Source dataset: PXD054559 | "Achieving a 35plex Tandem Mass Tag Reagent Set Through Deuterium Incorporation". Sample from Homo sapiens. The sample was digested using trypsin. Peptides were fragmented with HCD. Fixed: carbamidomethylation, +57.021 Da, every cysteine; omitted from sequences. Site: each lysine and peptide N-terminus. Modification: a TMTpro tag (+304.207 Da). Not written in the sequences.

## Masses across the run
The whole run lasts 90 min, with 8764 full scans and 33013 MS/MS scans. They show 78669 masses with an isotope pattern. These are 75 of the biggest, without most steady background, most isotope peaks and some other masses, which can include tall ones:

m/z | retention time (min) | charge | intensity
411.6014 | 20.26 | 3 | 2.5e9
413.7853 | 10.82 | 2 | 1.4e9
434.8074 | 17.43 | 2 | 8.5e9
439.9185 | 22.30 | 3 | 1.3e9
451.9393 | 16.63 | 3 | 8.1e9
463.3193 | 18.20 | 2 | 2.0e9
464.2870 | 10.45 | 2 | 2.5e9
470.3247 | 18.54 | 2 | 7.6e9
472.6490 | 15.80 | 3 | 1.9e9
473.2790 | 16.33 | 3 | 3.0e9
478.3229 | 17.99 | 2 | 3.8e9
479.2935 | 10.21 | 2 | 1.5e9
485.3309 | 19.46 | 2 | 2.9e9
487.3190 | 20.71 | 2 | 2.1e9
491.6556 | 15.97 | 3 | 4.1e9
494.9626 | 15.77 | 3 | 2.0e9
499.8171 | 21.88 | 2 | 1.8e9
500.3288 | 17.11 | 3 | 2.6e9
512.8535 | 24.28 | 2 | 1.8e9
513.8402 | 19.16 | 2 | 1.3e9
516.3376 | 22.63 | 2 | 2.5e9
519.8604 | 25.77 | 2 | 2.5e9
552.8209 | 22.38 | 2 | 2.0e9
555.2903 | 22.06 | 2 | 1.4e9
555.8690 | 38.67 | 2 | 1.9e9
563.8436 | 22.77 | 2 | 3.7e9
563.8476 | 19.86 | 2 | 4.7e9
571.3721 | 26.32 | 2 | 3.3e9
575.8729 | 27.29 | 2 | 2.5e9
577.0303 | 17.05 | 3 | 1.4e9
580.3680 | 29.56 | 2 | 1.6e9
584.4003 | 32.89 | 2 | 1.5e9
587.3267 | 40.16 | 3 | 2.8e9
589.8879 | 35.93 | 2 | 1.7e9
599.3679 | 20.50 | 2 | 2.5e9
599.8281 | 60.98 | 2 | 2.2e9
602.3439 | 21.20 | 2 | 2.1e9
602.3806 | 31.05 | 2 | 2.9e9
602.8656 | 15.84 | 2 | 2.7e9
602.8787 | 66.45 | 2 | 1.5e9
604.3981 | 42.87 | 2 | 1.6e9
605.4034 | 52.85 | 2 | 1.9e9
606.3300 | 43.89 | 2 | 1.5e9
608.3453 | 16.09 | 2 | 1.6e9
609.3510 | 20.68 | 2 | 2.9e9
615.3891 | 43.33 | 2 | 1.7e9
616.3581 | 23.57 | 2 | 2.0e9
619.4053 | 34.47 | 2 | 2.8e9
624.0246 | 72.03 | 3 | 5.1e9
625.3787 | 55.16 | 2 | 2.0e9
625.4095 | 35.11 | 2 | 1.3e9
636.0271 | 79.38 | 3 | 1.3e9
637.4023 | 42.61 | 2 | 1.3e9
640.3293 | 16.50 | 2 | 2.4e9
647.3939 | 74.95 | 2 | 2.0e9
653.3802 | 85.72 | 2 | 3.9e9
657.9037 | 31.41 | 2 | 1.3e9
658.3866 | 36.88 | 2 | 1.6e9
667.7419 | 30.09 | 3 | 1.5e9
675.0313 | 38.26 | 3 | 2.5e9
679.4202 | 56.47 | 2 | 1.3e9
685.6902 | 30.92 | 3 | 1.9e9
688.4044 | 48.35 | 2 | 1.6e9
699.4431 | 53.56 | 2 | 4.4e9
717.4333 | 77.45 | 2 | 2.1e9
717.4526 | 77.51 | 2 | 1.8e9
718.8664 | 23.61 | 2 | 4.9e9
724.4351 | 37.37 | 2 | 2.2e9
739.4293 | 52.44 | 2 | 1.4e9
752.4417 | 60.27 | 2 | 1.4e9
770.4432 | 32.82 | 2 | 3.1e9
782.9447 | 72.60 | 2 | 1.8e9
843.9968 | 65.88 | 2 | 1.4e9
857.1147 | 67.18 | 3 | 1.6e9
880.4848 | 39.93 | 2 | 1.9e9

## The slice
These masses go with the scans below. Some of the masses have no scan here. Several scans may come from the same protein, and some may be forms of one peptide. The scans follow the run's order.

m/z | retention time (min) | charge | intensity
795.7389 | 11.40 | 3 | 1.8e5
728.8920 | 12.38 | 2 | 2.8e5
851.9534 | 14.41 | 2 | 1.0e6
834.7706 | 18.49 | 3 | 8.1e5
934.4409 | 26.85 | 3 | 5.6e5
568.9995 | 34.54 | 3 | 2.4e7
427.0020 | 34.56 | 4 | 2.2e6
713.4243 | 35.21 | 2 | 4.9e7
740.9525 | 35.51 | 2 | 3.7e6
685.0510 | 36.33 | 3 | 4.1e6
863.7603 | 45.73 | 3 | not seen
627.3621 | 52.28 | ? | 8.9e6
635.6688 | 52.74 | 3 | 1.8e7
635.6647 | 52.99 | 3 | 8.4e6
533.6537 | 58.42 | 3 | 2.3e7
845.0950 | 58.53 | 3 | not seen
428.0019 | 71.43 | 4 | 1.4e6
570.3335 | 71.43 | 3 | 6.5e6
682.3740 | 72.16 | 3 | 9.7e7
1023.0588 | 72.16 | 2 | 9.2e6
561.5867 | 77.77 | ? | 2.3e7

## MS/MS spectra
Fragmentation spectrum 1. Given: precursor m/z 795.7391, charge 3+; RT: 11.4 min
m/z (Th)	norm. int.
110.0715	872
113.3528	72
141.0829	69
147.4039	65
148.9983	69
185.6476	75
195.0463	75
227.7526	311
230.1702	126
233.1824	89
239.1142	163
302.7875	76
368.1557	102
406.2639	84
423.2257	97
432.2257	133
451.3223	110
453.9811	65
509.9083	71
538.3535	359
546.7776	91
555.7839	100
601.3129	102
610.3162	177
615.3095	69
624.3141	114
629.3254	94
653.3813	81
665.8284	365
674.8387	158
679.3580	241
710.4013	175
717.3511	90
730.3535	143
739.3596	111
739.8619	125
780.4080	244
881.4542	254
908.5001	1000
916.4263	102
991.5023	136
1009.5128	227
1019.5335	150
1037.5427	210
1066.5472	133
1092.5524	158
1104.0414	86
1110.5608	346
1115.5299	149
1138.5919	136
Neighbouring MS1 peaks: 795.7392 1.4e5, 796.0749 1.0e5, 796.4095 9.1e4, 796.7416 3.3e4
Potential peptides:
#1 TSGETTQTHTEPTGDSK [0.99]
Matched peaks: 451.3223 (y1 +K) | 538.3535 (y2 +S) | 653.3813 (y3 +D) | 710.4013 (y4 +G) | 908.5001 (y6 +PT) | 1037.5427 (y7 +E) | 1138.5919 (y8 +T) | 406.2639 (b1 +T) | 679.3580 (b4 +SGE) | 780.4080 (b5 +T) | 881.4542 (b6 +T) | 1009.5128 (b7 +Q) | 1110.5608 (b8 +T) | 624.3141 (b9(2+) +H) | 674.8387 (b10(2+) +T) | 739.3596 (b11(2+) +E) | 1019.5335 (y7-H2O) | 629.3254 (y9-H2O(2+)) | 991.5023 (b7-H2O) | 1092.5524 (b8-H2O) | 615.3095 (b9-H2O(2+)) | 665.8284 (b10-H2O(2+)) | 730.3535 (b11-H2O(2+)) | 239.1142 (internal-TH) | 368.1557 (internal-HTE) | 110.0715 (imm. H) | 739.8619 (b11(2+)+i)

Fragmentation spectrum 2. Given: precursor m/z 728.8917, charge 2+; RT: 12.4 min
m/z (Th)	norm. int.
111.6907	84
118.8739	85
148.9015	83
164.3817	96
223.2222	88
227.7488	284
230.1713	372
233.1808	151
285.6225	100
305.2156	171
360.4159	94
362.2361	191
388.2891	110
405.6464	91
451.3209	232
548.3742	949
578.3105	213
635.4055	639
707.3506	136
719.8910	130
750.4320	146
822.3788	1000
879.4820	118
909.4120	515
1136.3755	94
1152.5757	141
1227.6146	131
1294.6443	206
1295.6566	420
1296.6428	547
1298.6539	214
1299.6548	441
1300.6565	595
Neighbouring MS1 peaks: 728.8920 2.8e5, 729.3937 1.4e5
Potential peptides:
#1 GSEEDSPK [0.99]
Matched peaks: 451.3209 (y1 +K) | 548.3742 (y2 +P) | 635.4055 (y3 +S) | 750.4320 (y4 +D) | 879.4820 (y5 +E) | 362.2361 (b1 +G) | 578.3105 (b3 +SE) | 707.3506 (b4 +E) | 822.3788 (b5 +D) | 909.4120 (b6 +S) | 719.8910 (precursor-H2O(2+)) | 305.2156 (cleaved tag)

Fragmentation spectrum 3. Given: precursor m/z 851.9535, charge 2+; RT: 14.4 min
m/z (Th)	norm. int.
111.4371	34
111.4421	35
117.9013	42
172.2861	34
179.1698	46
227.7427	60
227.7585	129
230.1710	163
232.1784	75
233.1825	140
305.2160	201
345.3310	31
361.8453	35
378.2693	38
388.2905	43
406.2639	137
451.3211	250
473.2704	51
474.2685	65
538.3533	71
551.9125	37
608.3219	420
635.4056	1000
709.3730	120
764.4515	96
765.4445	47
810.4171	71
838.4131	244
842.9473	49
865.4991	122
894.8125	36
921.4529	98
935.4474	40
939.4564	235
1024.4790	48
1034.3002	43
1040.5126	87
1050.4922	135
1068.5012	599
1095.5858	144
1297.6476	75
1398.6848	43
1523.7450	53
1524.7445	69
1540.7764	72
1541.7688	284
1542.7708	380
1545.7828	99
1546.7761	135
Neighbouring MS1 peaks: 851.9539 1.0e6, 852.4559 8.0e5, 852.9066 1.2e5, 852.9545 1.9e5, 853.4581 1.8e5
Potential peptides:
#1 TSDTETEPSK [0.99]
Matched peaks: 451.3211 (y1 +K) | 538.3533 (y2 +S) | 635.4056 (y3 +P) | 764.4515 (y4 +E) | 865.4991 (y5 +T) | 1095.5858 (y7 +TE) | 1297.6476 (y9 +SD) | 406.2639 (b1 +T) | 608.3219 (b3 +SD) | 709.3730 (b4 +T) | 838.4131 (b5 +E) | 939.4564 (b6 +T) | 1068.5012 (b7 +E) | 921.4529 (b6-H2O) | 1050.4922 (b7-H2O) | 378.2693 (a1) | 810.4171 (a5) | 1040.5126 (a7) | 842.9473 (precursor-H2O(2+)) | 305.2160 (cleaved tag)

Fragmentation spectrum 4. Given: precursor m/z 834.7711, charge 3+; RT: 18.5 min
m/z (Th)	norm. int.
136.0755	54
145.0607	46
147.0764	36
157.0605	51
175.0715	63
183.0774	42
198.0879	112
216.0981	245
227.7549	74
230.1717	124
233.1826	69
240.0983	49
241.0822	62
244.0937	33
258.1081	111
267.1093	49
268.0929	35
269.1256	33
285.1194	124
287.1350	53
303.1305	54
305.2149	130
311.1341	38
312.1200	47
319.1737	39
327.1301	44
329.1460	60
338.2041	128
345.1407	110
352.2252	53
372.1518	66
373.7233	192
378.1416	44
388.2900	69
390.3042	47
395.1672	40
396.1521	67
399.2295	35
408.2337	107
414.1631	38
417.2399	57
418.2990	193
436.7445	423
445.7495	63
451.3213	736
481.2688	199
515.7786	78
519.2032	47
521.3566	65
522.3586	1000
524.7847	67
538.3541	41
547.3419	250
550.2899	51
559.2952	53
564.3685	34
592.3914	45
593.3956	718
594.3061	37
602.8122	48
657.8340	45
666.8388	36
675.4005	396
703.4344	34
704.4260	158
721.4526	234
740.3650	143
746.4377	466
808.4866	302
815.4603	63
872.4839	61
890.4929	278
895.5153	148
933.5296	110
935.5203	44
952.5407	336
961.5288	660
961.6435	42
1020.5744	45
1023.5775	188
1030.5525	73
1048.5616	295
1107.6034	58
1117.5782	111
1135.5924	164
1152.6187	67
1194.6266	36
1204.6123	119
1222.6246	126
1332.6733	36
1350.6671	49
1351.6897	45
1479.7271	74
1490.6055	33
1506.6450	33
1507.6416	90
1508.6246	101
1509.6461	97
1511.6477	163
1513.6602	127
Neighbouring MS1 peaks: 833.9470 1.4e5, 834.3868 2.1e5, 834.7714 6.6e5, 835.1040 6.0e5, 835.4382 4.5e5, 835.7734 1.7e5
Potential peptides:
#1 LEQASGASSSQEAGSSQAAK [0.99]
Matched peaks: 451.3213 (y1 +K) | 522.3586 (y2 +A) | 593.3956 (y3 +A) | 721.4526 (y4 +Q) | 808.4866 (y5 +S) | 895.5153 (y6 +S) | 952.5407 (y7 +G) | 1023.5775 (y8 +A) | 1152.6187 (y9 +E) | 418.2990 (b1 +L) | 547.3419 (b2 +E) | 675.4005 (b3 +Q) | 746.4377 (b4 +A) | 890.4929 (b6 +SG) | 961.5288 (b7 +A) | 1048.5616 (b8 +S) | 1135.5924 (b9 +S) | 1222.6246 (b10 +S) | 1479.7271 (b12 +QE) | 704.4260 (y4-NH3) | 935.5203 (y7-NH3) | 815.4603 (b5-H2O) | 872.4839 (b6-H2O) | 1030.5525 (b8-H2O) | 1117.5782 (b9-H2O) | 1204.6123 (b10-H2O) | 1332.6733 (b11-H2O) | 390.3042 (a1) | 933.5296 (a7) | 1107.6034 (a9) | 1194.6266 (a10) | 145.0607 (internal-SG) | 147.0764 (internal-SS-CO) | 157.0605 (internal-SS-H2O) | 175.0715 (internal-SS) | 198.0879 (internal-SQ-H2O) | 216.0981 (internal-SQ) | 240.0983 (internal-EQ-H2O) | 258.1081 (internal-EQ) | 269.1256 (internal-QAS-H2O) | 285.1194 (internal-SSQ-H2O) | 287.1350 (internal-QAS) | 303.1305 (internal-SSQ) | 311.1341 (internal-EQA-H2O) | 327.1301 (internal-SQE-H2O) | 329.1460 (internal-EQA) | 345.1407 (internal-SQE) | 305.2149 (cleaved tag)

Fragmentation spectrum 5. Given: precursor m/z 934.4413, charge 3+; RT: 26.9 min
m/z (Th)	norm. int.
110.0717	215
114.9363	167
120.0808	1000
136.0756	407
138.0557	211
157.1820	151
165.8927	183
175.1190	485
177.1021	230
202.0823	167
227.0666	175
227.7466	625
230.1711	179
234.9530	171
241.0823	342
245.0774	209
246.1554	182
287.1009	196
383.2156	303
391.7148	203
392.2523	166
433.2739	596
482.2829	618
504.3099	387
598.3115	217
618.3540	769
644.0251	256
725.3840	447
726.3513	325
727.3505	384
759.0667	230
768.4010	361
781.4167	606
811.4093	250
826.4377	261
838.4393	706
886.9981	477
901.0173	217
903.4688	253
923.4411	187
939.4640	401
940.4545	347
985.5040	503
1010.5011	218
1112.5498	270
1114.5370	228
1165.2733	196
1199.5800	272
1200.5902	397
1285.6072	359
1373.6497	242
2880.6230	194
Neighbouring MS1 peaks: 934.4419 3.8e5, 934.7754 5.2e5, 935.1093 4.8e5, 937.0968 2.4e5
Potential peptides:
#1 QANYGFSNDGASSSTANVEDVHAR [0.99]
Matched peaks: 175.1190 (y1 +R) | 246.1554 (y2 +A) | 383.2156 (y3 +H) | 482.2829 (y4 +V) | 726.3513 (y6 +ED) | 939.4640 (y8 +NV) | 1010.5011 (y9 +A) | 1285.6072 (y12 +SST) | 433.2739 (b1 +Q) | 504.3099 (b2 +A) | 618.3540 (b3 +N) | 781.4167 (b4 +Y) | 838.4393 (b5 +G) | 985.5040 (b6 +F) | 202.0823 (internal-SN) | 227.0666 (internal-ED-H2O) | 245.0774 (internal-ED) | 287.1009 (internal-NDG) | 110.0717 (imm. H) | 120.0808 (imm. F) | 136.0756 (imm. Y)

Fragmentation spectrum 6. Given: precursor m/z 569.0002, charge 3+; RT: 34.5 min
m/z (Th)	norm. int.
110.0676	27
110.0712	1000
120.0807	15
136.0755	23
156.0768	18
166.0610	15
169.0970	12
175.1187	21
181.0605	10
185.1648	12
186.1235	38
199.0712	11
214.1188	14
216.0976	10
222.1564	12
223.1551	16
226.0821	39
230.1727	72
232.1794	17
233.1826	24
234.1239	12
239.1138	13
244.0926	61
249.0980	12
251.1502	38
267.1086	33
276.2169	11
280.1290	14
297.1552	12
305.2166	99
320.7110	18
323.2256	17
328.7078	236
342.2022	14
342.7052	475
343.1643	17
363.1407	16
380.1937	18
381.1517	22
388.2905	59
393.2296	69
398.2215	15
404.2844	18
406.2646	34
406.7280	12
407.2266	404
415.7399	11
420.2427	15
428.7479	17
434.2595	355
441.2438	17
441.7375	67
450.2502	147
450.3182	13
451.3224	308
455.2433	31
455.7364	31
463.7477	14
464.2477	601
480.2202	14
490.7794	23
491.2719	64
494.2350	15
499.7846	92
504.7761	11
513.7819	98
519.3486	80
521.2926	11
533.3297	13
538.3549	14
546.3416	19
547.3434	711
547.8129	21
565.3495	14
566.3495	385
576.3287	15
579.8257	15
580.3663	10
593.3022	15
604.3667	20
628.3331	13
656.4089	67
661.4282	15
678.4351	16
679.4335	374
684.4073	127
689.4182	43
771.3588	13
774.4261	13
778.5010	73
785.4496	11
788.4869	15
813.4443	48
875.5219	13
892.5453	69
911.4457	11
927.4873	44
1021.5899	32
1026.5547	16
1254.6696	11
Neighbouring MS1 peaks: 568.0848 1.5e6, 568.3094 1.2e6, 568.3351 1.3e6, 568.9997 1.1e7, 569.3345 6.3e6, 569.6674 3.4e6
Potential peptides:
#1 ELHENVLDK [0.99]
Matched peaks: 451.3224 (y1 +K) | 566.3495 (y2 +D) | 679.4335 (y3 +L) | 778.5010 (y4 +V) | 892.5453 (y5 +N) | 1021.5899 (y6 +E) | 579.8257 (y7(2+) +H) | 434.2595 (b1 +E) | 547.3434 (b2 +L) | 684.4073 (b3 +H) | 342.7052 (b3(2+)) | 813.4443 (b4 +E) | 407.2266 (b4(2+)) | 927.4873 (b5 +N) | 464.2477 (b5(2+)) | 1026.5547 (b6 +V) | 513.7819 (b6(2+)) | 1254.6696 (b8 +LD) | 661.4282 (y3-H2O) | 875.5219 (y5-NH3) | 398.2215 (b4-H2O(2+)) | 455.2433 (b5-H2O(2+)) | 455.7364 (b5-NH3(2+)) | 504.7761 (b6-H2O(2+)) | 406.2646 (a1) | 519.3486 (a2) | 656.4089 (a3) | 785.4496 (a4) | 186.1235 (internal-NV-CO) | 214.1188 (internal-NV) | 216.0976 (internal-EN-CO) | 223.1551 (internal-LH-CO) | 226.0821 (internal-EN-H2O) | 239.1138 (internal-HE-CO) | 244.0926 (internal-EN) | 249.0980 (internal-HE-H2O) | 251.1502 (internal-LH) | 267.1086 (internal-HE) | 343.1643 (internal-ENV) | 363.1407 (internal-HEN-H2O) | 380.1937 (internal-LHE) | 381.1517 (internal-HEN) | 480.2202 (internal-HENV) | 494.2350 (internal-LHEN) | 110.0712 (imm. H) | 305.2166 (cleaved tag)

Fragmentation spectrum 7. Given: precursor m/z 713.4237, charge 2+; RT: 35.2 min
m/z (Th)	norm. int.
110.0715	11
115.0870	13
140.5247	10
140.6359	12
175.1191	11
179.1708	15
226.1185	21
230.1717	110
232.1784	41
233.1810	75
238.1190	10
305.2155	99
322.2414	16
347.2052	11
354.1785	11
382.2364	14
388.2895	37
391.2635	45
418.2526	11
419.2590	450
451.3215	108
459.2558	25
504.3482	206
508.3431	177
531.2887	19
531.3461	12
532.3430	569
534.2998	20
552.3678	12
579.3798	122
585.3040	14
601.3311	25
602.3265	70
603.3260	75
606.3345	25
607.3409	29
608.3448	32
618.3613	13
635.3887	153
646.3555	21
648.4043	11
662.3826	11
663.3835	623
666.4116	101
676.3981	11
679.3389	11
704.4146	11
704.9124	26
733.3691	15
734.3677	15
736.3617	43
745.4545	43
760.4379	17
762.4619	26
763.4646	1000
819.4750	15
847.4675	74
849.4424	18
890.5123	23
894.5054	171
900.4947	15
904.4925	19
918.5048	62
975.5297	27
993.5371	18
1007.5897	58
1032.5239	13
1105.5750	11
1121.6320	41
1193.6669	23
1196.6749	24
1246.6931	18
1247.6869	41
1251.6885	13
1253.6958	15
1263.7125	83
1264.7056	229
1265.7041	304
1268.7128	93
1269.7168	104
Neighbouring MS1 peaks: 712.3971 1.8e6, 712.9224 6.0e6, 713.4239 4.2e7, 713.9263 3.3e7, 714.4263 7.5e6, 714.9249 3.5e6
Potential peptides:
#1 NLMPSAGK [0.99]
Matched peaks: 451.3215 (y1 +K) | 508.3431 (y2 +G) | 579.3798 (y3 +A) | 666.4116 (y4 +S) | 763.4646 (y5 +P) | 382.2364 (y5(2+)) | 894.5054 (y6 +M) | 1007.5897 (y7 +L) | 419.2590 (b1 +N) | 532.3430 (b2 +L) | 663.3835 (b3 +M) | 760.4379 (b4 +P) | 847.4675 (b5 +S) | 918.5048 (b6 +A) | 975.5297 (b7 +G) | 648.4043 (y4-H2O) | 745.4545 (y5-H2O) | 646.3555 (b3-NH3) | 900.4947 (b6-H2O) | 391.2635 (a1) | 504.3482 (a2) | 635.3887 (a3) | 819.4750 (a5) | 890.5123 (a6) | 704.4146 (precursor-H2O(2+)) | 704.9124 (precursor-NH3(2+)) | 305.2155 (cleaved tag)

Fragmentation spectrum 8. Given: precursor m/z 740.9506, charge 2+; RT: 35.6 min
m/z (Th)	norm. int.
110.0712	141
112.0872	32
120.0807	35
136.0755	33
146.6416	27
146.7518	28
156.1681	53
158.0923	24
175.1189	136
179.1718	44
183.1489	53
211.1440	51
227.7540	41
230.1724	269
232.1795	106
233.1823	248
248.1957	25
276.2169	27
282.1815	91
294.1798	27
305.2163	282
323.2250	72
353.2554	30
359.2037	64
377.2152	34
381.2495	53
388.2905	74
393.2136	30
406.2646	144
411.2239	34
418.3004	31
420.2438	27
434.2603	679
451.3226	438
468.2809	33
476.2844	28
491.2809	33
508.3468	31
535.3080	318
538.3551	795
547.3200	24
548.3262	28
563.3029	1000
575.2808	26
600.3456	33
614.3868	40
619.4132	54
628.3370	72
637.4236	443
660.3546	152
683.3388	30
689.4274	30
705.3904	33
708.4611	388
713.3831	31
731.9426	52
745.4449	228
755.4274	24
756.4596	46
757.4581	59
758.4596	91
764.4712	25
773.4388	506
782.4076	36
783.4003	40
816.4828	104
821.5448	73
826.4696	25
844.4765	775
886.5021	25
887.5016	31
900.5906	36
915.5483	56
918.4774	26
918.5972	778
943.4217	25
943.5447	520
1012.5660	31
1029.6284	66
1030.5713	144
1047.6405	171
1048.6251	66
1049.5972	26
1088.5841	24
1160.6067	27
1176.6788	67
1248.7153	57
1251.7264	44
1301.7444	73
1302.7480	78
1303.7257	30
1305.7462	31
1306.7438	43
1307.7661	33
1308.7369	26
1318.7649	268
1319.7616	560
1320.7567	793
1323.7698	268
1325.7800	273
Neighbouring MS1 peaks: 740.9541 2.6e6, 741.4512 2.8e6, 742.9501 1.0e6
Potential peptides:
#1 EEPLAVSK [0.99]
Matched peaks: 451.3226 (y1 +K) | 538.3551 (y2 +S) | 637.4236 (y3 +V) | 708.4611 (y4 +A) | 821.5448 (y5 +L) | 918.5972 (y6 +P) | 1047.6405 (y7 +E) | 434.2603 (b1 +E) | 563.3029 (b2 +E) | 660.3546 (b3 +P) | 773.4388 (b4 +L) | 844.4765 (b5 +A) | 943.5447 (b6 +V) | 1030.5713 (b7 +S) | 619.4132 (y3-H2O) | 900.5906 (y6-H2O) | 1029.6284 (y7-H2O) | 755.4274 (b4-H2O) | 826.4696 (b5-H2O) | 1012.5660 (b7-H2O) | 406.2646 (a1) | 535.3080 (a2) | 745.4449 (a4) | 816.4828 (a5) | 915.5483 (a6) | 731.9426 (precursor-H2O(2+)) | 183.1489 (internal-PL-CO) | 211.1440 (internal-PL) | 282.1815 (internal-PLA) | 381.2495 (internal-PLAV) | 411.2239 (internal-EPLA) | 468.2809 (internal-PLAVS) | 305.2163 (cleaved tag)

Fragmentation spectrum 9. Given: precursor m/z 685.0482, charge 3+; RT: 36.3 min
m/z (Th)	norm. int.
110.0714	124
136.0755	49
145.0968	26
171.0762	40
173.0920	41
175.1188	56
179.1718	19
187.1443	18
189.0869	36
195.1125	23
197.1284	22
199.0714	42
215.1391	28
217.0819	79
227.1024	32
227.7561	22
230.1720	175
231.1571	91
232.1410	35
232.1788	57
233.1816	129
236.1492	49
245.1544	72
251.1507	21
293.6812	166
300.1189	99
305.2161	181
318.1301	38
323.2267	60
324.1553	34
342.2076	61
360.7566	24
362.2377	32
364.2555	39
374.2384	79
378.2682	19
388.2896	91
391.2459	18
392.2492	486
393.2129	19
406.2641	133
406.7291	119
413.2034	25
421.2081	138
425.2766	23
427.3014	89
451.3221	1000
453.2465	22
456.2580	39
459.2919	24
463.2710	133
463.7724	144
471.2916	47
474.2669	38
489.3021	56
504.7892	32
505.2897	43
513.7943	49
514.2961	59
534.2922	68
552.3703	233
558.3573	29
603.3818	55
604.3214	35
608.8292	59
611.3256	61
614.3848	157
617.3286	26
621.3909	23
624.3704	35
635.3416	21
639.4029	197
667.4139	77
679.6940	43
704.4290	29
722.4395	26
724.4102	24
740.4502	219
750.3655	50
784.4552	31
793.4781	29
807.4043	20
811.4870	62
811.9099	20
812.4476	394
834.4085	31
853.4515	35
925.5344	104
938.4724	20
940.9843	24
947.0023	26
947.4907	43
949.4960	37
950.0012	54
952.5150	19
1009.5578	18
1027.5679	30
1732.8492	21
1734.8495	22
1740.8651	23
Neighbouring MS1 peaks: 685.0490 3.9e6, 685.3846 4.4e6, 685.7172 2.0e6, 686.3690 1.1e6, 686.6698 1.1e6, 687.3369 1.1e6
Potential peptides:
#1 SPPPELTDTATSTK [0.99]
Matched peaks: 451.3221 (y1 +K) | 552.3703 (y2 +T) | 639.4029 (y3 +S) | 740.4502 (y4 +T) | 811.4870 (y5 +A) | 1027.5679 (y7 +DT) | 392.2492 (b1 +S) | 489.3021 (b2 +P) | 812.4476 (b5 +PPE) | 925.5344 (b6 +L) | 621.3909 (y3-H2O) | 722.4395 (y4-H2O) | 793.4781 (y5-H2O) | 1009.5578 (y7-H2O) | 471.2916 (b2-H2O) | 364.2555 (a1) | 558.3573 (a3) | 784.4552 (a5) | 145.0968 (internal-TA-CO) | 171.0762 (internal-TS-H2O) | 173.0920 (internal-TA) | 187.1443 (internal-LT-CO) | 189.0869 (internal-TS) | 195.1125 (internal-PP) | 197.1284 (internal-LT-H2O) | 199.0714 (internal-TD-H2O) | 215.1391 (internal-LT) | 217.0819 (internal-TD) | 227.1024 (internal-PE) | 300.1189 (internal-TDT-H2O) | 318.1301 (internal-TDT) | 324.1553 (internal-PPE) | 421.2081 (internal-PPPE) | 534.2922 (internal-PPPEL) | 635.3416 (internal-PPPELT) | 305.2161 (cleaved tag)

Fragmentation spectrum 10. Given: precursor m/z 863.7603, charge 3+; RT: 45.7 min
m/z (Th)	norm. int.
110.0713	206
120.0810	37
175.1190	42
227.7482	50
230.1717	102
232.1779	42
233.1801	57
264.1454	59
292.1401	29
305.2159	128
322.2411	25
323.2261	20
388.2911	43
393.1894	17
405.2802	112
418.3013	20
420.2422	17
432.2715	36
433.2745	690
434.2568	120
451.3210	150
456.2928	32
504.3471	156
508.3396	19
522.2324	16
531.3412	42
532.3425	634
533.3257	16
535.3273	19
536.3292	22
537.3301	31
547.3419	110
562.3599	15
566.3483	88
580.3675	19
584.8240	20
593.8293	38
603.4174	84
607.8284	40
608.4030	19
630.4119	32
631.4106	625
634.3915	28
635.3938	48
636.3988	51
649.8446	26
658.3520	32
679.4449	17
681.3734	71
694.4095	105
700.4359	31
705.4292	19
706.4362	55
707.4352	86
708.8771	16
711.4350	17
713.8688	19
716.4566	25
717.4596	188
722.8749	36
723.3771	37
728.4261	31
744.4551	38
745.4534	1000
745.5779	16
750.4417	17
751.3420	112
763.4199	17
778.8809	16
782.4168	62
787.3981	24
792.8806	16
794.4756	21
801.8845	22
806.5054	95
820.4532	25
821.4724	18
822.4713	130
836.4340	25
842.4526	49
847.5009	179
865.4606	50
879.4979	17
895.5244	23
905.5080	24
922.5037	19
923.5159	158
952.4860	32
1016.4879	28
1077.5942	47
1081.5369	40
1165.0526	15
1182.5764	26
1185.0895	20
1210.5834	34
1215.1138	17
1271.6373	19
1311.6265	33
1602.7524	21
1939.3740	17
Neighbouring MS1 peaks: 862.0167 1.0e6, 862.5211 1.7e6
Potential peptides:
#1 ELFQTPGHTEESM(ox)TDDK [0.99]
Matched peaks: 451.3210 (y1 +K) | 566.3483 (y2 +D) | 681.3734 (y3 +D) | 782.4168 (y4 +T) | 1016.4879 (y6 +SM(ox)) | 434.2568 (b1 +E) | 547.3419 (b2 +L) | 694.4095 (b3 +F) | 822.4713 (b4 +Q) | 923.5159 (b5 +T) | 1077.5942 (b7 +PG) | 607.8284 (b8(2+) +H) | 658.3520 (b9(2+) +T) | 722.8749 (b10(2+) +E) | 787.3981 (b11(2+) +E) | 865.4606 (y5-CH4SO) | 952.4860 (y6-CH4SO) | 1081.5369 (y7-CH4SO) | 1210.5834 (y8-CH4SO) | 1311.6265 (y9-CH4SO) | 1602.7524 (y12-CH4SO) | 905.5080 (b5-H2O) | 649.8446 (b9-NH3(2+)) | 713.8688 (b10-H2O(2+)) | 778.8809 (b11-NH3(2+)) | 794.4756 (a4) | 895.5244 (a5) | 292.1401 (internal-PGH) | 393.1894 (internal-TPGH) | 522.2324 (internal-PGHTE) | 110.0713 (imm. H) | 120.0810 (imm. F) | 305.2159 (cleaved tag) | 723.3771 (b10(2+)+i)

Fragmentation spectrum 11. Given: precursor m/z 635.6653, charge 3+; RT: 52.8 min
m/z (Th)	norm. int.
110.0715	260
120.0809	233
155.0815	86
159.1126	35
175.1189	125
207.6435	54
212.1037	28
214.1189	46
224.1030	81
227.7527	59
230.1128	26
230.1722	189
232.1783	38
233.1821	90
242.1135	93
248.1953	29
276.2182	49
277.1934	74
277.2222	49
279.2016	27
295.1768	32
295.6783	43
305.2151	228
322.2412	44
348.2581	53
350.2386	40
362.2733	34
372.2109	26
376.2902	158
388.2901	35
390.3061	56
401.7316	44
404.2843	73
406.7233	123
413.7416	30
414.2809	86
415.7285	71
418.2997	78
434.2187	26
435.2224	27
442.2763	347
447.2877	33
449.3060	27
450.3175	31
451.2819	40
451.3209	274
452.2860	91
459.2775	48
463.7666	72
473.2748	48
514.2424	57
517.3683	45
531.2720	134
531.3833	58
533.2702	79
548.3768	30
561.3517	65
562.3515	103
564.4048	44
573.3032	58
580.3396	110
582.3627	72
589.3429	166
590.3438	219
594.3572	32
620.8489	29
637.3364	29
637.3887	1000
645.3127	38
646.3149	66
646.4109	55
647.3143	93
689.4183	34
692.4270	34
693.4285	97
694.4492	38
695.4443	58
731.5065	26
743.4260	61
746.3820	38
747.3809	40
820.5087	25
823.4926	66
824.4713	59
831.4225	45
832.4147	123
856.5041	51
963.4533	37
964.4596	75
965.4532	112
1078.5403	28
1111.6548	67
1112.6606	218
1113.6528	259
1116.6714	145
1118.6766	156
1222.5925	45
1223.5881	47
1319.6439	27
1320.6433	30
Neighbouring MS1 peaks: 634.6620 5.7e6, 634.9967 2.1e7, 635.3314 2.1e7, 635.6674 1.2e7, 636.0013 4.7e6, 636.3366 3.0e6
Potential peptides:
#1 HFPGSLMSVNPGMAR [0.99]
Matched peaks: 175.1189 (y1 +R) | 434.2187 (y4 +GMA) | 531.2720 (y5 +P) | 645.3127 (y6 +N) | 831.4225 (y8 +SV) | 442.2763 (b1 +H) | 589.3429 (b2 +F) | 295.1768 (b2(2+)) | 743.4260 (b4 +PG) | 372.2109 (b4(2+)) | 415.7285 (b5(2+) +S) | 514.2424 (y5-NH3) | 406.7233 (b5-H2O(2+)) | 414.2809 (a1) | 561.3517 (a2) | 224.1030 (internal-PGS-H2O) | 242.1135 (internal-PGS) | 110.0715 (imm. H) | 120.0809 (imm. F) | 305.2151 (cleaved tag)

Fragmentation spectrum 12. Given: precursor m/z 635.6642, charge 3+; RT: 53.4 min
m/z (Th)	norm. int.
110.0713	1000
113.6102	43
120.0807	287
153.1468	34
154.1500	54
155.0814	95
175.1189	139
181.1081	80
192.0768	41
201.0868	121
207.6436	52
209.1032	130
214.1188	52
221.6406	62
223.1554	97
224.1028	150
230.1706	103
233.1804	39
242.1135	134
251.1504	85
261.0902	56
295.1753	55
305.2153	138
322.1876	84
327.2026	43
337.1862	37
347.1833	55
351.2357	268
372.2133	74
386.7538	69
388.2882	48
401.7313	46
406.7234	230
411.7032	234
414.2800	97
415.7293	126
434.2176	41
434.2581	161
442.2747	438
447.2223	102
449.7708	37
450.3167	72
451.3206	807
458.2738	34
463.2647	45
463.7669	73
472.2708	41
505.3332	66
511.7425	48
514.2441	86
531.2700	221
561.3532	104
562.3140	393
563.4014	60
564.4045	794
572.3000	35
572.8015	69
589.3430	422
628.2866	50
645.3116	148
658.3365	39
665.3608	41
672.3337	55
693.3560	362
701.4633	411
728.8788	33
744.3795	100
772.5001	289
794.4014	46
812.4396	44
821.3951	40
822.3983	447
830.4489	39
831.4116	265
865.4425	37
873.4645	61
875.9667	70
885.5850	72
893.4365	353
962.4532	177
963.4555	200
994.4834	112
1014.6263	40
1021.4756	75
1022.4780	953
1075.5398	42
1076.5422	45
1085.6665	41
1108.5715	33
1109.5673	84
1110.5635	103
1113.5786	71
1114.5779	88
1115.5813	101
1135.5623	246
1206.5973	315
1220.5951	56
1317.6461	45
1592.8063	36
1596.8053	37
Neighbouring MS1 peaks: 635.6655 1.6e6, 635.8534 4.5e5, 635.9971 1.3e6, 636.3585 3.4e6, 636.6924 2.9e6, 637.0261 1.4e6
The same precursor as scan 11. Shared peaks include scan 11's b2(2+), b4(2+), b5(2+), y1, y4, y5, y6 and y8.
Potential peptides:
#1 HFPGSLMSVNPGMAR [0.99]
Matched peaks: 175.1189 (y1 +R) | 434.2176 (y4 +GMA) | 531.2700 (y5 +P) | 645.3116 (y6 +N) | 744.3795 (y7 +V) | 831.4116 (y8 +S) | 962.4532 (y9 +M) | 1075.5398 (y10 +L) | 442.2747 (b1 +H) | 221.6406 (b1(2+)) | 589.3430 (b2 +F) | 295.1753 (b2(2+)) | 372.2133 (b4(2+) +PG) | 830.4489 (b5 +S) | 415.7293 (b5(2+)) | 472.2708 (b6(2+) +L) | 209.1032 (y4-NH3(2+)) | 514.2441 (y5-NH3) | 628.2866 (y6-NH3) | 812.4396 (b5-H2O) | 406.7234 (b5-H2O(2+)) | 463.2647 (b6-H2O(2+)) | 572.3000 (b8-H2O(2+)) | 414.2800 (a1) | 561.3532 (a2) | 224.1028 (internal-PGS-H2O) | 242.1135 (internal-PGS) | 110.0713 (imm. H) | 120.0807 (imm. F) | 305.2153 (cleaved tag) | 963.4555 (y9+i) | 1076.5422 (y10+i)
Likely co-fragmented peptide: EQMEAEIAHLK/3 at m/z 636.36, with 451.3206 (y1) | 562.3140 (b2) | 564.4045 (y2) | 693.3560 (b3) | 701.4633 (y3) | 772.5001 (y4) | 822.3983 (b4) | 885.5850 (y5) | 893.4365 (b5) | 1014.6263 (y6) | 1022.4780 (b6) | 1085.6665 (y7) | 1135.5623 (b7) | 1206.5973 (b8)

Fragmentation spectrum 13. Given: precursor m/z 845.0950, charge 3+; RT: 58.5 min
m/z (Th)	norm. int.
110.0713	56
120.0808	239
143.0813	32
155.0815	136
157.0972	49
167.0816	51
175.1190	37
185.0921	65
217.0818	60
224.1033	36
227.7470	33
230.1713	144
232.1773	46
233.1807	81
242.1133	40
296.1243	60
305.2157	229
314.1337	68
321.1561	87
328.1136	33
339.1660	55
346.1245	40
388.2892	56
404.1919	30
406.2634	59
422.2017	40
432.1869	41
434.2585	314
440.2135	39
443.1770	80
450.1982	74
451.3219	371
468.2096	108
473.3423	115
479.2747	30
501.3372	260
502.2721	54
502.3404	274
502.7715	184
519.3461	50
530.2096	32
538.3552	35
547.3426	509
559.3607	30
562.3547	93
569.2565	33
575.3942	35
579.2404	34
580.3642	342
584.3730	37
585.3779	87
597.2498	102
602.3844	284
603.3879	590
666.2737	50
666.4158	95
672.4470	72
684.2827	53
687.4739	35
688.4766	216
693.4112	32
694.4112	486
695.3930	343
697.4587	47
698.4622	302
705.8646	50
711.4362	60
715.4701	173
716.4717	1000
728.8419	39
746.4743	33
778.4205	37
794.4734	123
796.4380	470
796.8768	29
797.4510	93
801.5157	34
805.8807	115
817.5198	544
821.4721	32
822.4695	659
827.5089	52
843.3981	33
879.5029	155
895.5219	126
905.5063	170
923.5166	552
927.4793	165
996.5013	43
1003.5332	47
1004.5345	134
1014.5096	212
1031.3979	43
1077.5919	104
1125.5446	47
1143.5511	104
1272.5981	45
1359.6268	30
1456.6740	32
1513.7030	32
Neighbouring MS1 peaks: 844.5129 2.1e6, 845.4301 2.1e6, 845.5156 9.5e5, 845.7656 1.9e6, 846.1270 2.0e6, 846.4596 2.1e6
Potential peptides:
#1 ELFQTPGPSEESMTDEK [0.99]
Matched peaks: 451.3219 (y1 +K) | 580.3642 (y2 +E) | 695.3930 (y3 +D) | 796.4380 (y4 +T) | 927.4793 (y5 +M) | 1014.5096 (y6 +S) | 1143.5511 (y7 +E) | 1272.5981 (y8 +E) | 1359.6268 (y9 +S) | 1456.6740 (y10 +P) | 728.8419 (y10(2+)) | 1513.7030 (y11 +G) | 805.8807 (y12(2+) +P) | 434.2585 (b1 +E) | 547.3426 (b2 +L) | 694.4112 (b3 +F) | 822.4695 (b4 +Q) | 923.5166 (b5 +T) | 1077.5919 (b7 +PG) | 562.3547 (y2-H2O) | 778.4205 (y4-H2O) | 996.5013 (y6-H2O) | 1125.5446 (y7-H2O) | 796.8768 (y12-H2O(2+)) | 905.5063 (b5-H2O) | 406.2634 (a1) | 519.3461 (a2) | 666.4158 (a3) | 794.4734 (a4) | 895.5219 (a5) | 155.0815 (internal-PG) | 157.0972 (internal-PS-CO) | 167.0816 (internal-PS-H2O) | 185.0921 (internal-PS) | 217.0818 (internal-SE) | 224.1033 (internal-GPS-H2O) | 242.1133 (internal-GPS) | 296.1243 (internal-PSE-H2O) | 314.1337 (internal-PSE) | 328.1136 (internal-SEE-H2O) | 339.1660 (internal-PGPS) | 346.1245 (internal-SEE) | 443.1770 (internal-PSEE) | 468.2096 (internal-PGPSE) | 530.2096 (internal-PSEES) | 597.2498 (internal-PGPSEE) | 120.0808 (imm. F) | 305.2157 (cleaved tag)

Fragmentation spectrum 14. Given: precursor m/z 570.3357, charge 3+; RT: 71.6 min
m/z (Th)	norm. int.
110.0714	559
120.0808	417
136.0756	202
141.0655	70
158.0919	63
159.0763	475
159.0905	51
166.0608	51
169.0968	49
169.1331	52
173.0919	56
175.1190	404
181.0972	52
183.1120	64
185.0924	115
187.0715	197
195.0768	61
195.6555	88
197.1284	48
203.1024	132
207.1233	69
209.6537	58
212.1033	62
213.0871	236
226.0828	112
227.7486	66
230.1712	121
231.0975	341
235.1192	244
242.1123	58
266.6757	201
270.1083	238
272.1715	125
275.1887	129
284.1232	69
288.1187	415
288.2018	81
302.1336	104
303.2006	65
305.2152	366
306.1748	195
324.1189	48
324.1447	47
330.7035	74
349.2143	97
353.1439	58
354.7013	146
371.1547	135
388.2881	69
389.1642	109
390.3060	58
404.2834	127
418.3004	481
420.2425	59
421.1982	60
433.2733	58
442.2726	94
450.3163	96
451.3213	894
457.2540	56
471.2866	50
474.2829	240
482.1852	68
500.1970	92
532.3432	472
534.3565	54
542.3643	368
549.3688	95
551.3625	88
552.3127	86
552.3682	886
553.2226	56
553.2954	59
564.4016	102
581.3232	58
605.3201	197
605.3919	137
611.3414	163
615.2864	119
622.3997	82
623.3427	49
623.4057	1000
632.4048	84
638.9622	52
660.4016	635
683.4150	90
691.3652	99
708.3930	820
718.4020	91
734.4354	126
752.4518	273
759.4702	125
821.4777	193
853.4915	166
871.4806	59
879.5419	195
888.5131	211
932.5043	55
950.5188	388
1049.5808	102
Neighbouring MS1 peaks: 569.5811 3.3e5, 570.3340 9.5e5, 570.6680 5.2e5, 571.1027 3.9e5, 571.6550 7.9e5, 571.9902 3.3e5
Potential peptides:
#1 LNQVELPHWLR [0.99]
Matched peaks: 175.1190 (y1 +R) | 288.2018 (y2 +L) | 474.2829 (y3 +W) | 611.3414 (y4 +H) | 306.1748 (y4(2+)) | 708.3930 (y5 +P) | 354.7013 (y5(2+)) | 821.4777 (y6 +L) | 950.5188 (y7 +E) | 1049.5808 (y8 +V) | 418.3004 (b1 +L) | 532.3432 (b2 +N) | 660.4016 (b3 +Q) | 759.4702 (b4 +V) | 888.5131 (b5 +E) | 158.0919 (y1-NH3) | 457.2540 (y3-NH3) | 691.3652 (y5-NH3) | 932.5043 (y7-H2O) | 871.4806 (b5-NH3) | 390.3060 (a1) | 632.4048 (a3) | 421.1982 (internal-PHW) | 110.0714 (imm. H) | 159.0905 (imm. W) | 305.2152 (cleaved tag)

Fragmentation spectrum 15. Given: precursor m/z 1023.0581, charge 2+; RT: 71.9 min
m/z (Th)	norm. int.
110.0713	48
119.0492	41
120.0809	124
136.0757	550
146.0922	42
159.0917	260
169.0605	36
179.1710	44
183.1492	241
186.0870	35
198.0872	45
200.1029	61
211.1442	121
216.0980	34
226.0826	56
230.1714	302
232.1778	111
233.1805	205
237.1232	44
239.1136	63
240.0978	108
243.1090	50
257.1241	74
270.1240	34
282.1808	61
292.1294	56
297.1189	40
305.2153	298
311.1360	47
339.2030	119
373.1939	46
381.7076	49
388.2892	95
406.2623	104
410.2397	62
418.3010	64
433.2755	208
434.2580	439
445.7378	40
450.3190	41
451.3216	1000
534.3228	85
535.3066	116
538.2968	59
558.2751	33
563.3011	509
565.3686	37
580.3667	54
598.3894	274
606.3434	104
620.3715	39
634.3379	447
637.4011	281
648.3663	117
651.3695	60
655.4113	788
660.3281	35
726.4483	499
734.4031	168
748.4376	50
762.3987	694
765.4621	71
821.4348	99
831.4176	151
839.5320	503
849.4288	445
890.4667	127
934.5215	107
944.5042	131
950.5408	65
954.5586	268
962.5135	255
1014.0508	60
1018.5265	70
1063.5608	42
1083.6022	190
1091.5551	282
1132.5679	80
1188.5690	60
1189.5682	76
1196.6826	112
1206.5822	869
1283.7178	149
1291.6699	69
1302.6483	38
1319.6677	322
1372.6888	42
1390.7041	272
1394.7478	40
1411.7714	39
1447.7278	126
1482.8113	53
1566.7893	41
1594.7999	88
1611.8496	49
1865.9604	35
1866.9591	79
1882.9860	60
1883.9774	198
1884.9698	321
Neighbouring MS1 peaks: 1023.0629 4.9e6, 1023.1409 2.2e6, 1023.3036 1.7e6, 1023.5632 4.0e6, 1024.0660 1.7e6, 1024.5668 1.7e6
Potential peptides:
#1 EEAQSLEDLAGFK [0.99]
Matched peaks: 451.3216 (y1 +K) | 598.3894 (y2 +F) | 655.4113 (y3 +G) | 726.4483 (y4 +A) | 839.5320 (y5 +L) | 954.5586 (y6 +D) | 1083.6022 (y7 +E) | 1196.6826 (y8 +L) | 1283.7178 (y9 +S) | 1411.7714 (y10 +Q) | 1482.8113 (y11 +A) | 1611.8496 (y12 +E) | 434.2580 (b1 +E) | 563.3011 (b2 +E) | 634.3379 (b3 +A) | 762.3987 (b4 +Q) | 849.4288 (b5 +S) | 962.5135 (b6 +L) | 1091.5551 (b7 +E) | 1206.5822 (b8 +D) | 1319.6677 (b9 +L) | 1390.7041 (b10 +A) | 1447.7278 (b11 +G) | 1594.7999 (b12 +F) | 637.4011 (y3-H2O) | 1394.7478 (y10-NH3) | 831.4176 (b5-H2O) | 944.5042 (b6-H2O) | 1188.5690 (b8-H2O) | 1302.6483 (b9-NH3) | 1372.6888 (b10-H2O) | 406.2623 (a1) | 535.3066 (a2) | 606.3434 (a3) | 734.4031 (a4) | 821.4348 (a5) | 934.5215 (a6) | 1063.5608 (a7) | 1291.6699 (a9) | 1014.0508 (precursor-H2O(2+)) | 198.0872 (internal-QS-H2O) | 200.1029 (internal-AQ) | 216.0980 (internal-QS) | 120.0809 (imm. F) | 305.2153 (cleaved tag) | 1189.5682 (b8-H2O+i)

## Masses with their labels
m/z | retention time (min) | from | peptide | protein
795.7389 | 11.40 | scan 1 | TSGETTQTHTEPTGDSK | MKI67
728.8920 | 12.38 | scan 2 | GSEEDSPK | HTATSF1
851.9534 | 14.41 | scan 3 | TSDTETEPSK | MKI67
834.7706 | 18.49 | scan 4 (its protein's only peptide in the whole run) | LEQASGASSSQEAGSSQAAK | TSEN34 (rests on one peptide)
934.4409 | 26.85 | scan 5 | QANYGFSNDGASSSTANVEDVHAR | HTATSF1
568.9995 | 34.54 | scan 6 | ELHENVLDK | HTATSF1
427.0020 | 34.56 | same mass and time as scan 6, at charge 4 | ELHENVLDK | HTATSF1
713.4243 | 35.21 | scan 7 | NLMPSAGK | MKI67
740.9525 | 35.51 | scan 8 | EEPLAVSK | MKI67
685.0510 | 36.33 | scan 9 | SPPPELTDTATSTK | MKI67
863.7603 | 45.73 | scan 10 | ELFQTPGHTEESM(ox)TDDK | MKI67
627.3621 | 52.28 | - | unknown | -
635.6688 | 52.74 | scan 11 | HFPGSLMSVNPGMAR | PISD
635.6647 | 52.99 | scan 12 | HFPGSLMSVNPGMAR | PISD
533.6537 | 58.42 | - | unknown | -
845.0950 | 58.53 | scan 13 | ELFQTPGPSEESMTDEK | MKI67
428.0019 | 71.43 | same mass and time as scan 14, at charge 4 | LNQVELPHWLR | PISD
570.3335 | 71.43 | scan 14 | LNQVELPHWLR | PISD
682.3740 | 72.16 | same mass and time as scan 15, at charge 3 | EEAQSLEDLAGFK | MKI67
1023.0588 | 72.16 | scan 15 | EEAQSLEDLAGFK | MKI67
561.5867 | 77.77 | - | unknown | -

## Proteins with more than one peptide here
- Scans 1, 3, 7, 8, 9, 10, 13 and 15: 8 peptides of Proliferation marker protein Ki-67 (MKI67, P46013). These scans cover residues 858-867, 1094-1123, 1287-1294, 1959-1975, 2493-2500, 2504-2520 and 2588-2601 of its 3256 residues.
- Scans 2, 5 and 6: 3 peptides of 17S U2 SnRNP complex component HTATSF1 (HTATSF1, O43719). These scans cover residues 72-95, 493-500 and 582-590 of its 755 residues.
- Scans 11, 12 and 14: 2 peptides of Phosphatidylserine decarboxylase proenzyme, mitochondrial (PISD, Q9UG56). These scans cover residues 126-136 and 279-293 of its 409 residues.